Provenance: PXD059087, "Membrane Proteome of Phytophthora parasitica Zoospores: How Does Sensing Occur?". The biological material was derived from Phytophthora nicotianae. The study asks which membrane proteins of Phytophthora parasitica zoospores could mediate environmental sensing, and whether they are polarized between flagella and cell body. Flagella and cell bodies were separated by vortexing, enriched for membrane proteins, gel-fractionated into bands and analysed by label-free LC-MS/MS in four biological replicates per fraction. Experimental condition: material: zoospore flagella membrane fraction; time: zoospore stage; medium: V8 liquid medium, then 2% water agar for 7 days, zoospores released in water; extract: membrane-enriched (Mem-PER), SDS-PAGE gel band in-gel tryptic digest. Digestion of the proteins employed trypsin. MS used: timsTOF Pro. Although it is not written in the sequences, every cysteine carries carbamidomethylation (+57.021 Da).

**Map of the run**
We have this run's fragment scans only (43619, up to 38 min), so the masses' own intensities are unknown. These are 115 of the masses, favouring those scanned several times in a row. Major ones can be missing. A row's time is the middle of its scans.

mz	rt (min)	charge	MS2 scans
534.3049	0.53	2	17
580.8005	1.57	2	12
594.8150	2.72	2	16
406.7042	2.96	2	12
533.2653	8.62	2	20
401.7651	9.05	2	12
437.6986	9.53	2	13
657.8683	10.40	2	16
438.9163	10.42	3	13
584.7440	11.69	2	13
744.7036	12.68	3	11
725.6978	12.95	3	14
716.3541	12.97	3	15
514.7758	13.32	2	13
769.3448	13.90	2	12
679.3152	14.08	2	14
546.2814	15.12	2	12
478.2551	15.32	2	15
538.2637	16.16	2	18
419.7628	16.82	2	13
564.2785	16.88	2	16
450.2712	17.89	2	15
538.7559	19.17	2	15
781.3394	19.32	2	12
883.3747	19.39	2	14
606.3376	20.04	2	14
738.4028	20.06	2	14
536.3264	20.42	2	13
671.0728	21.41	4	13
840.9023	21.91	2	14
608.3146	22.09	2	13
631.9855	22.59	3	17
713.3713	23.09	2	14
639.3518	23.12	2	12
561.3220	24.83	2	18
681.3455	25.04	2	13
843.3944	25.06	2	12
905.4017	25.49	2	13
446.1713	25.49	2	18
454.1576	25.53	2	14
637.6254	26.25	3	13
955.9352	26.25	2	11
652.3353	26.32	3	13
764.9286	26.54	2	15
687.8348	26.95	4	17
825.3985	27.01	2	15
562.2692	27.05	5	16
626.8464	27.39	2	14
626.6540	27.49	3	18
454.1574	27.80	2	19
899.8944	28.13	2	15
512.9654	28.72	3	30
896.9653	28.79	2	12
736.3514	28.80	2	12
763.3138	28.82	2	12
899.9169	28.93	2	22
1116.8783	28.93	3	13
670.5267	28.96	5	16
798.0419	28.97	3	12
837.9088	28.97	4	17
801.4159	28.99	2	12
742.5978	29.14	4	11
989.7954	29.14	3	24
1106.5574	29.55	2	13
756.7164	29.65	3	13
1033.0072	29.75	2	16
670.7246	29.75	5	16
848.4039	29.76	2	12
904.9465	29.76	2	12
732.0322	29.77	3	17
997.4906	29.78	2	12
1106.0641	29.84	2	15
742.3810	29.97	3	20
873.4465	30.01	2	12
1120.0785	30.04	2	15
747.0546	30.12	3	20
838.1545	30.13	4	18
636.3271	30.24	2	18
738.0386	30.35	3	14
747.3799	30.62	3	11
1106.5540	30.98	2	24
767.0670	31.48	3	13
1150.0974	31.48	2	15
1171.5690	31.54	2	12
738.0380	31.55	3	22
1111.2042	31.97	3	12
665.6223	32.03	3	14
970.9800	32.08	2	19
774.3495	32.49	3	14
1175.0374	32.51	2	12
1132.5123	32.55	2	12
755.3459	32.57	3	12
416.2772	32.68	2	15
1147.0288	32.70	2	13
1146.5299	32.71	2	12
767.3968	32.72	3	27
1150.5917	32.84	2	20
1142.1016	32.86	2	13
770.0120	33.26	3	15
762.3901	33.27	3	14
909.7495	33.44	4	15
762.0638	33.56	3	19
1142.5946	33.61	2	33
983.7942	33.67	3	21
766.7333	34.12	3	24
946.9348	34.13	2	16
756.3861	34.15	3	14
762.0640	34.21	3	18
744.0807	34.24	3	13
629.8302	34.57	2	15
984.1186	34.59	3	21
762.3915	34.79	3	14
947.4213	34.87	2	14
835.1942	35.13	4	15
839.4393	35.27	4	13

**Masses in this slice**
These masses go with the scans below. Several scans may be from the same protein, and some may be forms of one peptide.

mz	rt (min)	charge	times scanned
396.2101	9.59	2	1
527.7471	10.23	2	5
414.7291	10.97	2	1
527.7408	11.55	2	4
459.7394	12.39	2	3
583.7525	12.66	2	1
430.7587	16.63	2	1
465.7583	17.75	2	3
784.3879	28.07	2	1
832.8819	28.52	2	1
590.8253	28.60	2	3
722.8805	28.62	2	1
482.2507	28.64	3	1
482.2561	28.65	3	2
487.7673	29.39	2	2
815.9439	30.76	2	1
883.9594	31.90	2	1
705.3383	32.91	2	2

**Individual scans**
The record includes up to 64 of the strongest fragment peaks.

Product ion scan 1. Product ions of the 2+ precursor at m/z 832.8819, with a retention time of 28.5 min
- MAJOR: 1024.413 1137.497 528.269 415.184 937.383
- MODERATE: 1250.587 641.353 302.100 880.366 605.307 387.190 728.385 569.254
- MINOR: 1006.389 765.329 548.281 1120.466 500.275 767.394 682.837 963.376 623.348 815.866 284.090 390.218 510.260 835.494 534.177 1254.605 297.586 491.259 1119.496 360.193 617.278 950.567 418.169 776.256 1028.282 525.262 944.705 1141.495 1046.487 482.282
Putative IDs:
  (ac)-SGDLIISGDCGGTNTR (prob. 0.99)
From: a variant or close relative of Glucokinase (AM587_10011888, A0A0W8CXC8)
Assignments: 491.259: y4; 548.281: y5; 605.307: y6; 765.329: y7; 880.366: y8; 937.383: y9; 1024.413: y10; 1137.497: y11; 569.254: y11^2; 1250.587: y12; 302.100: b3; 415.184: b4; 528.269: b5; 641.353: b6; 728.385: b7; 1119.496: y11-H2O; 1120.466: y11-NH3; 617.278: y12-NH3^2; 284.090: b3-H2O; 510.260: b5-H2O; 623.348: b6-H2O; 767.394: b8-H2O; 387.190: a4; 500.275: a5

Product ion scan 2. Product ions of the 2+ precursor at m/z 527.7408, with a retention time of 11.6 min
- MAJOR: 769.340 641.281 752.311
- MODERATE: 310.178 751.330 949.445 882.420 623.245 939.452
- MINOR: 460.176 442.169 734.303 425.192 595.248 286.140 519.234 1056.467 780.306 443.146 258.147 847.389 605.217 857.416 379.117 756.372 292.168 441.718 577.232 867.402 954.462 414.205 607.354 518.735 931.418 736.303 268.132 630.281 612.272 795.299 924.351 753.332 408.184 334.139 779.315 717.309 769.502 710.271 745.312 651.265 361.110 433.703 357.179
Putative IDs:
  DGLQDTDYK (prob. 0.99)
From: protein-disulfide reductase (AM587_10013814, W2HBQ1)
Assignments: 310.178: y2; 641.281: y5; 769.340: y6; 882.420: y7; 441.718: y7^2; 939.452: y8; 286.140: b3; 414.205: b4; 630.281: b6; 745.312: b7; 292.168: y2-H2O; 408.184: y3-NH3; 751.330: y6-H2O; 752.311: y6-NH3; 268.132: b3-H2O; 612.272: b6-H2O; 258.147: a3; 717.309: a7; 518.735: precursor-H2O^2; 519.234: precursor-NH3^2; 357.179: internal-LQD

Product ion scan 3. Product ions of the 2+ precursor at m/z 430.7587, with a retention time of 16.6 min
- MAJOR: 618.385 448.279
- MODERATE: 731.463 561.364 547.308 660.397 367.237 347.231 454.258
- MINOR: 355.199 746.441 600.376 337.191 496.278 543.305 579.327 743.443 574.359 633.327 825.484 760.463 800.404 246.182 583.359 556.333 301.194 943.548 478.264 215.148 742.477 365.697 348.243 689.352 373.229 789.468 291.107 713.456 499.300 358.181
Putative IDs:
  ELGITTVK (prob. 0.99)
From: Glucokinase (AM587_10011888, A0A0W8CXC8)
Assignments: 246.182: y2; 347.231: y3; 448.279: y4; 561.364: y5; 618.385: y6; 731.463: y7; 600.376: y6-H2O; 713.456: y7-H2O; 496.278: b5-H2O

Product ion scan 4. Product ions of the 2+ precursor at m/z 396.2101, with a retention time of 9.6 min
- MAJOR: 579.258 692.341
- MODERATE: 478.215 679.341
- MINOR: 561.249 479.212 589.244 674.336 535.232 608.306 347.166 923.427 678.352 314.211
Putative IDs:
  VITMDGR (prob. 0.95)
From: protein-disulfide reductase (AM587_10013814, W2HBQ1)
Assignments: 347.166: y3; 478.215: y4; 579.258: y5; 692.341: y6; 314.211: b3; 561.249: y5-H2O; 674.336: y6-H2O

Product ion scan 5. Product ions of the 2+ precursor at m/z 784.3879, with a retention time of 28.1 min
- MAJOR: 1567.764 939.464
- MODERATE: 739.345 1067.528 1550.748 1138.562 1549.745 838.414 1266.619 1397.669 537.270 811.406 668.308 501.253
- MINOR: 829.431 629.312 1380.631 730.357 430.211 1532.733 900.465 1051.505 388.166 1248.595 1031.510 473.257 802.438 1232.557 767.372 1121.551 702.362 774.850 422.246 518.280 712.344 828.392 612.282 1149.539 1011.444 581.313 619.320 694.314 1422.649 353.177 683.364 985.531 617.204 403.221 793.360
Putative IDs:
  LGMQAQTVAMDFQK (prob. 0.99)
From: Proteasome subunit beta (L914_12222, W2KWS1)
Assignments: 422.246: y3; 537.270: y4; 668.308: y5; 739.345: y6; 838.414: y7; 939.464: y8; 1067.528: y9; 1138.562: y10; 1266.619: y11; 1397.669: y12; 430.211: b4; 501.253: b5; 629.312: b6; 730.357: b7; 829.431: b8; 900.465: b9; 1031.510: b10; 1121.551: y10-NH3; 1248.595: y11-H2O; 1380.631: y12-NH3; 612.282: b6-NH3; 712.344: b7-H2O; 811.406: b8-H2O; 473.257: a5; 702.362: a7; 1567.764: precursor; 388.166: internal-GMQA

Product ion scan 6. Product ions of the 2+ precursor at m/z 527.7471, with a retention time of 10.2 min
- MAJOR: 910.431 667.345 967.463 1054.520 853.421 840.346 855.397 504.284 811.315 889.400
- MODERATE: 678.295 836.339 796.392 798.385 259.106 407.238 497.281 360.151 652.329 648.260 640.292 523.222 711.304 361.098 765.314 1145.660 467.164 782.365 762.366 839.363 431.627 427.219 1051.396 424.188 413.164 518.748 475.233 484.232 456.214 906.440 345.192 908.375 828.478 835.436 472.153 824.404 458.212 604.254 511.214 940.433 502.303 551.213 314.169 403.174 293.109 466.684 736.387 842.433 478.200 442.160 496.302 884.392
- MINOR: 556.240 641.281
Putative IDs:
  SGGGEYPYPK (prob. 0.99)
From: Uncharacterized protein (L914_18073, W2I2W2)
Assignments: 504.284: y4; 667.345: y5; 796.392: y6; 853.421: y7; 910.431: y8; 967.463: y9; 484.232: y9^2; 259.106: b4; 551.213: b6; 648.260: b7; 811.315: b8; 908.375: b9; 475.233: y9-H2O^2; 518.748: precursor-H2O^2; 424.188: internal-YPY

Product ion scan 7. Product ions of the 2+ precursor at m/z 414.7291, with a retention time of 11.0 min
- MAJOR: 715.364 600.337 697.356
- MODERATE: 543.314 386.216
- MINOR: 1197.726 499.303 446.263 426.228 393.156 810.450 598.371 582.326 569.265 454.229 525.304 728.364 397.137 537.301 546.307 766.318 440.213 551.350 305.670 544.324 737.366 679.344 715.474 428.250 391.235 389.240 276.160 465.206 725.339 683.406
Putative IDs:
  IDGPGLEK (prob. 0.99)
From: Glucokinase (AM587_10011888, A0A0W8CXC8)
Assignments: 276.160: y2; 389.240: y3; 446.263: y4; 543.314: y5; 600.337: y6; 715.364: y7; 440.213: b5; 428.250: y4-H2O; 525.304: y5-H2O; 582.326: y6-H2O; 697.356: y7-H2O

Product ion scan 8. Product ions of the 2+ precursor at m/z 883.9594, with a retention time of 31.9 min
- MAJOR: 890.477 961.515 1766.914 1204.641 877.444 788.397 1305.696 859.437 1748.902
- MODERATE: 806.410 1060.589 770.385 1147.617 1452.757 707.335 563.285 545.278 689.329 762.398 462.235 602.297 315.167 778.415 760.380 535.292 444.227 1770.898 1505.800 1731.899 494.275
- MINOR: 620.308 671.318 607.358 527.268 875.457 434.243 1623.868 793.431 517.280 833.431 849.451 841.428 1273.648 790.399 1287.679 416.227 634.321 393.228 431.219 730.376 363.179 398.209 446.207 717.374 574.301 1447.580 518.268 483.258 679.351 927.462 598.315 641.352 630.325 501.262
Putative IDs:
  GSVAFTGSVAPGEITFAR (prob. 0.99)
From: Glucokinase (AM587_10011888, A0A0W8CXC8)
Assignments: 393.228: y3; 494.275: y4; 607.358: y5; 793.431: y7; 890.477: y8; 961.515: y9; 1060.589: y10; 1147.617: y11; 1204.641: y12; 1305.696: y13; 1452.757: y14; 762.398: y15^2; 315.167: b4; 462.235: b5; 563.285: b6; 620.308: b7; 707.335: b8; 806.410: b9; 877.444: b10; 1273.648: b14; 1287.679: y13-H2O; 1505.800: y15-H2O; 444.227: b5-H2O; 545.278: b6-H2O; 602.297: b7-H2O; 689.329: b8-H2O; 788.397: b9-H2O; 859.437: b10-H2O; 434.243: a5; 535.292: a6; 778.415: a9; 849.451: a10; 875.457: precursor-NH3^2; 1766.914: precursor

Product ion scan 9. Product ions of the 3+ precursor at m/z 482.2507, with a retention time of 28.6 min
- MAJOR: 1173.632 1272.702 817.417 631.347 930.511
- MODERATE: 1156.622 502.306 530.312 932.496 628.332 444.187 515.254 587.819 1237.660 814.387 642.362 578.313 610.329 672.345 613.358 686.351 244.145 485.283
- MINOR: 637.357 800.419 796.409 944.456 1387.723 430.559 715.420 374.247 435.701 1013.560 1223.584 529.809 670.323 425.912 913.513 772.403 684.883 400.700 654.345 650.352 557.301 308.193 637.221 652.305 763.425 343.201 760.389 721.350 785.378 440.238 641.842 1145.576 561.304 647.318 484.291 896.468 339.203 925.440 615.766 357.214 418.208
Putative IDs:
  GDVDKLWEQLNK (prob. 0.99)
From: protein-disulfide reductase (AM587_10013814, W2HBQ1)
Assignments: 374.247: y3; 502.306: y4; 631.347: y5; 817.417: y6; 930.511: y7; 529.809: y8^2; 1173.632: y9; 1272.702: y10; 1387.723: y11; 515.254: b5; 628.332: b6; 357.214: y3-NH3; 484.291: y4-H2O; 485.283: y4-NH3; 400.700: y6-NH3^2; 1156.622: y9-NH3; 578.313: y9-H2O^2; 610.329: b6-H2O; 796.409: b7-H2O; 925.440: b8-H2O; 343.201: internal-VDK

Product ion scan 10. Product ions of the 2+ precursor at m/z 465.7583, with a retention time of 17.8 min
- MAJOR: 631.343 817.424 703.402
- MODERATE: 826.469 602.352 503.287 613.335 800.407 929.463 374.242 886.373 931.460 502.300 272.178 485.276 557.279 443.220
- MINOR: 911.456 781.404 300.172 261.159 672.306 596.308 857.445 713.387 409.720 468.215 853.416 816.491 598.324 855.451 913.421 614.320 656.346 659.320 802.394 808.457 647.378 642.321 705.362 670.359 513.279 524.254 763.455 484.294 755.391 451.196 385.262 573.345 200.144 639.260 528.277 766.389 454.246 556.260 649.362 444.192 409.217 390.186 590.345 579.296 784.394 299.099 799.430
Against scan 9, the neutral mass is about 514.23 Da lighter. Shared peaks include scan 9's y3, y4, y5 and y6.
Putative IDs:
  LWEQLNK (prob. 0.99)
From: protein-disulfide reductase (AM587_10013814, W2HBQ1)
Assignments: 261.159: y2; 374.242: y3; 502.300: y4; 631.343: y5; 817.424: y6; 409.217: y6^2; 300.172: b2; 557.279: b4; 670.359: b5; 485.276: y4-NH3; 613.335: y5-H2O; 614.320: y5-NH3; 766.389: b6-H2O; 272.178: a2; 444.192: internal-WEQ

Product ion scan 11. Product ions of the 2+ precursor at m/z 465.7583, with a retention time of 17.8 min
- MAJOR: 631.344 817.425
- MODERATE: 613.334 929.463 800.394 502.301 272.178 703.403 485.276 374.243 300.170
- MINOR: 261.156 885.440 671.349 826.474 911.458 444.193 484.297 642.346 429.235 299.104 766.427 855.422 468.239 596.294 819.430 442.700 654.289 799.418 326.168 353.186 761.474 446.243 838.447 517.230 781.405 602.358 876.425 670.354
Same precursor as scan 10 and at about the same time. The peaks in common include scan 10's b2, b5, y2, y3, y4, y5 and y6.
Putative IDs:
  LWEQLNK (prob. 0.99)
From: protein-disulfide reductase (AM587_10013814, W2HBQ1)
Assignments: 261.156: y2; 374.243: y3; 502.301: y4; 631.344: y5; 817.425: y6; 300.170: b2; 670.354: b5; 485.276: y4-NH3; 613.334: y5-H2O; 799.418: y6-H2O; 800.394: y6-NH3; 272.178: a2; 444.193: internal-WEQ

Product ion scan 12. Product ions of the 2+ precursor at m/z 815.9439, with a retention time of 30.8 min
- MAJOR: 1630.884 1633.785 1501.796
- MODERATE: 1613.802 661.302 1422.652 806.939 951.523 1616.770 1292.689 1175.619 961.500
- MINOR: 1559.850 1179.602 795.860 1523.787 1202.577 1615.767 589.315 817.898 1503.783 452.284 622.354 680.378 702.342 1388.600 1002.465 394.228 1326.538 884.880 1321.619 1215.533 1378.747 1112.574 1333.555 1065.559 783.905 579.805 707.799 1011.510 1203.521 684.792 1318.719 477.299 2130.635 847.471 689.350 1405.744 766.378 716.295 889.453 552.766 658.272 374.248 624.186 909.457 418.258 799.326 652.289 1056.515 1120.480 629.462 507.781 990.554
Putative IDs:
  AGPILNNTVEFTNIK (prob. 0.90)
From: Glucokinase (AM587_10011888, A0A0W8CXC8)
Assignments: 622.354: y5; 951.523: y8; 1065.559: y9; 1179.602: y10; 1292.689: y11; 1405.744: y12; 1559.850: y14; 452.284: b5; 680.378: b7; 806.939: precursor-H2O^2; 1630.884: precursor

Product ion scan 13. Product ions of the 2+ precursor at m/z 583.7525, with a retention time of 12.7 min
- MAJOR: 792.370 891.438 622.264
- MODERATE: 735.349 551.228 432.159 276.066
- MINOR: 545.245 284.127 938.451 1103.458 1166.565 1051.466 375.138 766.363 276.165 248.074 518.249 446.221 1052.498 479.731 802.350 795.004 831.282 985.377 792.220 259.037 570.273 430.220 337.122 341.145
Putative IDs:
  DCVGIACDTR (prob. 0.99)
From: Proteasome subunit beta (L914_12222, W2KWS1)
Assignments: 276.165: y2; 551.228: y4; 622.264: y5; 735.349: y6; 792.370: y7; 891.438: y8; 446.221: y8^2; 1051.466: y9; 276.066: b2; 375.138: b3; 432.159: b4; 545.245: b5; 248.074: a2

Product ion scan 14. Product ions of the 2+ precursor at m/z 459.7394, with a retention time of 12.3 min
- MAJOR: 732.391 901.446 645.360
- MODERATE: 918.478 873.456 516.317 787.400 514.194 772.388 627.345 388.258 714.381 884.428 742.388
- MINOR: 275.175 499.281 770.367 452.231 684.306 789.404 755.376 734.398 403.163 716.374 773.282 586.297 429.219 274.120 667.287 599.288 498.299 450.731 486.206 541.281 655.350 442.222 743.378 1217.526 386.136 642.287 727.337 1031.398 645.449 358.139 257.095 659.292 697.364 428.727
Putative IDs:
  WSEQLGAK (prob. 0.99)
From: protein-disulfide reductase (AM587_10013814, W2HBQ1)
Assignments: 275.175: y3; 388.258: y4; 516.317: y5; 645.360: y6; 732.391: y7; 274.120: b2; 403.163: b3; 627.345: y6-H2O; 714.381: y7-H2O; 514.194: b4-NH3; 684.306: b6-NH3; 450.731: precursor-H2O^2; 918.478: precursor

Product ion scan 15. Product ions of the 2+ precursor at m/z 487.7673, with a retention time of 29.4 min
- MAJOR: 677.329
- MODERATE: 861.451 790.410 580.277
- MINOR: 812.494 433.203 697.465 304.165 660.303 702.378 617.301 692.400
Putative IDs:
  LALPFEER (prob. 0.99)
From: protein-disulfide reductase (AM587_10013814, W2HBQ1)
Assignments: 304.165: y2; 433.203: y3; 580.277: y4; 677.329: y5; 790.410: y6; 861.451: y7; 660.303: y5-NH3

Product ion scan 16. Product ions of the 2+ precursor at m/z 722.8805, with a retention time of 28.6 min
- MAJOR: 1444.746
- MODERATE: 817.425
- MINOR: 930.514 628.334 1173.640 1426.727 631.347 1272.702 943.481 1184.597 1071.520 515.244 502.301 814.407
The same neutral mass as scan 9, in a different charge state and at about the same time. Recurring here: scan 9's b5, b6, y4, y5, y6, y7, y9 and y10.
Putative IDs:
  GDVDKLWEQLNK (prob. 0.99)
From: protein-disulfide reductase (AM587_10013814, W2HBQ1)
Assignments: 502.301: y4; 631.347: y5; 817.425: y6; 930.514: y7; 1173.640: y9; 1272.702: y10; 515.244: b5; 628.334: b6; 814.407: b7; 1071.520: b9; 1184.597: b10; 1444.746: precursor

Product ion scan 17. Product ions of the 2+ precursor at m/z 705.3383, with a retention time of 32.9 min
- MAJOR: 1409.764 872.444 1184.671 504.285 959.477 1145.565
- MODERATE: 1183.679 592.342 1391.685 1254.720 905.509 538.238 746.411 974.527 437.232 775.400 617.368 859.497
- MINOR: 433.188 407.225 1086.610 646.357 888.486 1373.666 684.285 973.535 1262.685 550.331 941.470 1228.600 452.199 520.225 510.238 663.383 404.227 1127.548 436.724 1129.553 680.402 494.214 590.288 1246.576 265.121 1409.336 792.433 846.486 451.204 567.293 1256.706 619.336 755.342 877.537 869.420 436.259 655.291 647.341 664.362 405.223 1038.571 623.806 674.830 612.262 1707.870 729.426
Putative IDs:
  YTWSPAGGWWAK (prob. 0.99)
From: Uncharacterized protein (L914_18073, W2I2W2)
Assignments: 404.227: y3; 647.341: y5; 775.400: y7; 872.444: y8; 436.724: y8^2; 959.477: y9; 1145.565: y10; 1246.576: y11; 623.806: y11^2; 265.121: b2; 451.204: b3; 538.238: b4; 941.470: y9-H2O; 1127.548: y10-H2O; 1228.600: y11-H2O; 433.188: b3-H2O; 520.225: b4-H2O; 510.238: a4
Likely also present: GPAPLNLEIPPYK, charge 2, m/z 704.89; its peaks: 436.259: b5; 504.285: y4; 617.368: y5; 663.383: b7; 746.411: y6; 792.433: b8; 859.497: y7; 1183.679: y10; 1254.720: y11; 1262.685: b12

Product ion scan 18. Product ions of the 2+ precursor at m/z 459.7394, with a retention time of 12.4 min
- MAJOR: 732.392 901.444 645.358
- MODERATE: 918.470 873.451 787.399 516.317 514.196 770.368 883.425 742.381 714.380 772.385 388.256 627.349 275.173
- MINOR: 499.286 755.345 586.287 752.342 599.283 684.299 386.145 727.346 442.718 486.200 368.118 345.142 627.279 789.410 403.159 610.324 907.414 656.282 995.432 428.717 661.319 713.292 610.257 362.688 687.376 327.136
The same precursor as scan 14 and at about the same time. The peaks in common include that scan's b3, y3, y4, y5, y6 and y7.
Putative IDs:
  WSEQLGAK (prob. 0.99)
From: protein-disulfide reductase (AM587_10013814, W2HBQ1)
Assignments: 275.173: y3; 388.256: y4; 516.317: y5; 645.358: y6; 732.392: y7; 403.159: b3; 499.286: y5-NH3; 627.349: y6-H2O; 714.380: y7-H2O; 514.196: b4-NH3; 627.279: b5-NH3; 684.299: b6-NH3; 755.345: b7-NH3; 918.470: precursor; 345.142: internal-SEQ

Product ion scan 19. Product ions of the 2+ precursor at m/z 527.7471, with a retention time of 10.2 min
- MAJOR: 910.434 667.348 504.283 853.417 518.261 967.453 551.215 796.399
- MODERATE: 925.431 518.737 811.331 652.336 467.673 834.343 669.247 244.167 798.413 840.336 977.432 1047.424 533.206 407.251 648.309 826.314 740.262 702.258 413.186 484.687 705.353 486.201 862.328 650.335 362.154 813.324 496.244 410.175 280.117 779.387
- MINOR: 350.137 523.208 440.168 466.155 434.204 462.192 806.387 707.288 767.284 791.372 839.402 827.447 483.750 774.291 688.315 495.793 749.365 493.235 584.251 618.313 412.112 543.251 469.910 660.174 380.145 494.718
The same precursor as scan 6 and at about the same time. Shared peaks include scan 6's b6, b8, y4, y5, y6, y7, y8 and y9.
Putative IDs:
  SGGGEYPYPK (prob. 0.99)
From: Uncharacterized protein (L914_18073, W2I2W2)
Assignments: 244.167: y2; 504.283: y4; 667.348: y5; 796.399: y6; 853.417: y7; 910.434: y8; 967.453: y9; 551.215: b6; 811.331: b8; 650.335: y5-NH3; 533.206: b6-H2O; 518.737: precursor-H2O^2; 350.137: internal-GEY

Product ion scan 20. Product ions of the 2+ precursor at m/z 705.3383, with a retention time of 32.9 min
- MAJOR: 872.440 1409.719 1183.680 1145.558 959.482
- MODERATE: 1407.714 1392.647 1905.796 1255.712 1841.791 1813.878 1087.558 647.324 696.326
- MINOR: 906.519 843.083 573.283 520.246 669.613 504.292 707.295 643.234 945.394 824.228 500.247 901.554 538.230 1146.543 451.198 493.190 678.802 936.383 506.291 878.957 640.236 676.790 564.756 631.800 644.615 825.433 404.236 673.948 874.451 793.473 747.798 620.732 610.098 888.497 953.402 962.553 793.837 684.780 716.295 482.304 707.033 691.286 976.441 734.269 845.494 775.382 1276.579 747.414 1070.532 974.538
Same precursor as scan 17 and at about the same time. The peaks in common include scan 17's b3, b4, y3, y7, y8, y9 and y10.
Putative IDs:
  YTWSPAGGWWAK (prob. 0.99)
From: Uncharacterized protein (L914_18073, W2I2W2)
Assignments: 404.236: y3; 647.324: y5; 775.382: y7; 872.440: y8; 959.482: y9; 1145.558: y10; 573.283: y10^2; 451.198: b3; 538.230: b4; 564.756: y10-NH3^2; 696.326: precursor-H2O^2

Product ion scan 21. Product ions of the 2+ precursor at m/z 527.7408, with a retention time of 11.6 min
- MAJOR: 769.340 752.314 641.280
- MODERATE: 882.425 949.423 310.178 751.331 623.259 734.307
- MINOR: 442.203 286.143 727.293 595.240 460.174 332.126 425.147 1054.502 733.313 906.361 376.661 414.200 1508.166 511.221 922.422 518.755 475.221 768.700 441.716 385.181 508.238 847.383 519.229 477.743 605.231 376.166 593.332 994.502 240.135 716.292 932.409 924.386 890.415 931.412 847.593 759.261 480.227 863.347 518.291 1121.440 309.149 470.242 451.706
Same precursor as scan 2 and at about the same time. Recurring here: that scan's b3, b4, y2, y5, y6, y7 and y7^2.
Putative IDs:
  DGLQDTDYK (prob. 0.99)
From: protein-disulfide reductase (AM587_10013814, W2HBQ1)
Assignments: 310.178: y2; 641.280: y5; 769.340: y6; 882.425: y7; 441.716: y7^2; 286.143: b3; 414.200: b4; 508.238: y4-H2O; 751.331: y6-H2O; 752.314: y6-NH3; 376.166: y6-H2O^2; 376.661: y6-NH3^2; 922.422: y8-NH3; 511.221: b5-H2O; 727.293: b7-H2O; 519.229: precursor-NH3^2

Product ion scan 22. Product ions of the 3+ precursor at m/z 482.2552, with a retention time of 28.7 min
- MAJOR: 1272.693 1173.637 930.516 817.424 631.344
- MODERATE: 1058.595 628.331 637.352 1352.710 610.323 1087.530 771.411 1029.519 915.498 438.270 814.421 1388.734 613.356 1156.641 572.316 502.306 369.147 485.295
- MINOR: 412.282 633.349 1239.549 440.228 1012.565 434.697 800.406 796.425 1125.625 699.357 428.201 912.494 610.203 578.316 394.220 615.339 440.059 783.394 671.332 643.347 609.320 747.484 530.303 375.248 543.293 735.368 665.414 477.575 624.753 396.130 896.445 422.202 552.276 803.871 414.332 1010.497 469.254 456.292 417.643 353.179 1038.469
Same neutral mass as scan 16, in a different charge state and at about the same time. The peaks in common include that scan's b6, b7, y4, y5, y6, y7, y9 and y10.
Putative IDs:
  GDVDKLWEQLNK (prob. 0.99)
From: protein-disulfide reductase (AM587_10013814, W2HBQ1)
Assignments: 502.306: y4; 631.344: y5; 817.424: y6; 930.516: y7; 1058.595: y8; 1173.637: y9; 1272.693: y10; 628.331: b6; 814.421: b7; 800.406: y6-NH3; 912.494: y7-H2O; 578.316: y9-H2O^2; 369.147: b4-H2O; 610.323: b6-H2O; 543.293: internal-DKLW

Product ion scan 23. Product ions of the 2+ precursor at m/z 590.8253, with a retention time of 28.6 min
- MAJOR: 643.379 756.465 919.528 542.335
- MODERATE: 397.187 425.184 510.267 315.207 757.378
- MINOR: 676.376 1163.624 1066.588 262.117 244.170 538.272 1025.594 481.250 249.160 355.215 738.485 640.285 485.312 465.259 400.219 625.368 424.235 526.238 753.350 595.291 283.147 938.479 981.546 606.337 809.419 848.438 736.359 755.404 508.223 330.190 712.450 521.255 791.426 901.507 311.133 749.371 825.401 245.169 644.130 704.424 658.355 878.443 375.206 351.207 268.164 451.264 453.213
Putative IDs:
  GGFYITGGLAPK (prob. 0.99)
From: Glucokinase (AM587_10011888, A0A0W8CXC8)
Assignments: 244.170: y2; 315.207: y3; 485.312: y5; 542.335: y6; 643.379: y7; 756.465: y8; 919.528: y9; 1066.588: y10; 262.117: b3; 425.184: b4; 538.272: b5; 753.350: b8; 625.368: y7-H2O; 901.507: y9-H2O; 451.264: y9-H2O^2; 848.438: b9-H2O; 397.187: a4; 481.250: internal-GFYI

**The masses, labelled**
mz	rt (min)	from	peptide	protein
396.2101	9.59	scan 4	VITMDGR	protein-disulfide reductase (W2HBQ1)
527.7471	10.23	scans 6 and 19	SGGGEYPYPK	Uncharacterized protein (W2I2W2)
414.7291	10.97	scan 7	IDGPGLEK	Glucokinase (A0A0W8CXC8)
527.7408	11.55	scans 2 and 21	DGLQDTDYK	protein-disulfide reductase (W2HBQ1)
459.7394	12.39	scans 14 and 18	WSEQLGAK	protein-disulfide reductase (W2HBQ1)
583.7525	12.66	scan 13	DCVGIACDTR	Proteasome subunit beta (W2KWS1)
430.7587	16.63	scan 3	ELGITTVK	Glucokinase (A0A0W8CXC8)
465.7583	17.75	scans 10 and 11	LWEQLNK	protein-disulfide reductase (W2HBQ1)
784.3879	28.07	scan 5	LGMQAQTVAMDFQK	Proteasome subunit beta (W2KWS1)
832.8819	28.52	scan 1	(ac)-SGDLIISGDCGGTNTR	a variant or close relative of Glucokinase (A0A0W8CXC8)
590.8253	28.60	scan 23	GGFYITGGLAPK	Glucokinase (A0A0W8CXC8)
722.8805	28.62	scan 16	GDVDKLWEQLNK	protein-disulfide reductase (W2HBQ1)
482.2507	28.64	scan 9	GDVDKLWEQLNK	protein-disulfide reductase (W2HBQ1)
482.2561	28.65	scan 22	GDVDKLWEQLNK	protein-disulfide reductase (W2HBQ1)
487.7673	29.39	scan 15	LALPFEER	protein-disulfide reductase (W2HBQ1)
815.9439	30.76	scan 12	AGPILNNTVEFTNIK	Glucokinase (A0A0W8CXC8)
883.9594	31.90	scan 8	GSVAFTGSVAPGEITFAR	Glucokinase (A0A0W8CXC8)
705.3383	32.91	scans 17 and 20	YTWSPAGGWWAK	Uncharacterized protein (W2I2W2)

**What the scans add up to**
- Scans 1, 3, 7, 8, 12 and 23: 6 peptides of Glucokinase (AM587_10011888, A0A0W8CXC8) or of its close relatives.
- Scans 2, 4, 9, 10, 11, 14, 15, 16, 18, 21 and 22: 6 peptides of protein-disulfide reductase (AM587_10013814, W2HBQ1). These scans cover residues 3-10, 15-23, 87-94, 121-127 and 135-146 of its 146 residues.
- Scans 5 and 13: 2 peptides of Proteasome subunit beta (L914_12222, W2KWS1). These scans cover residues 18-41 of its 204 residues.
- Scans 6, 17, 19 and 20: 2 peptides of Uncharacterized protein (L914_18073, W2I2W2). These scans cover residues 2-23 of its 64 residues.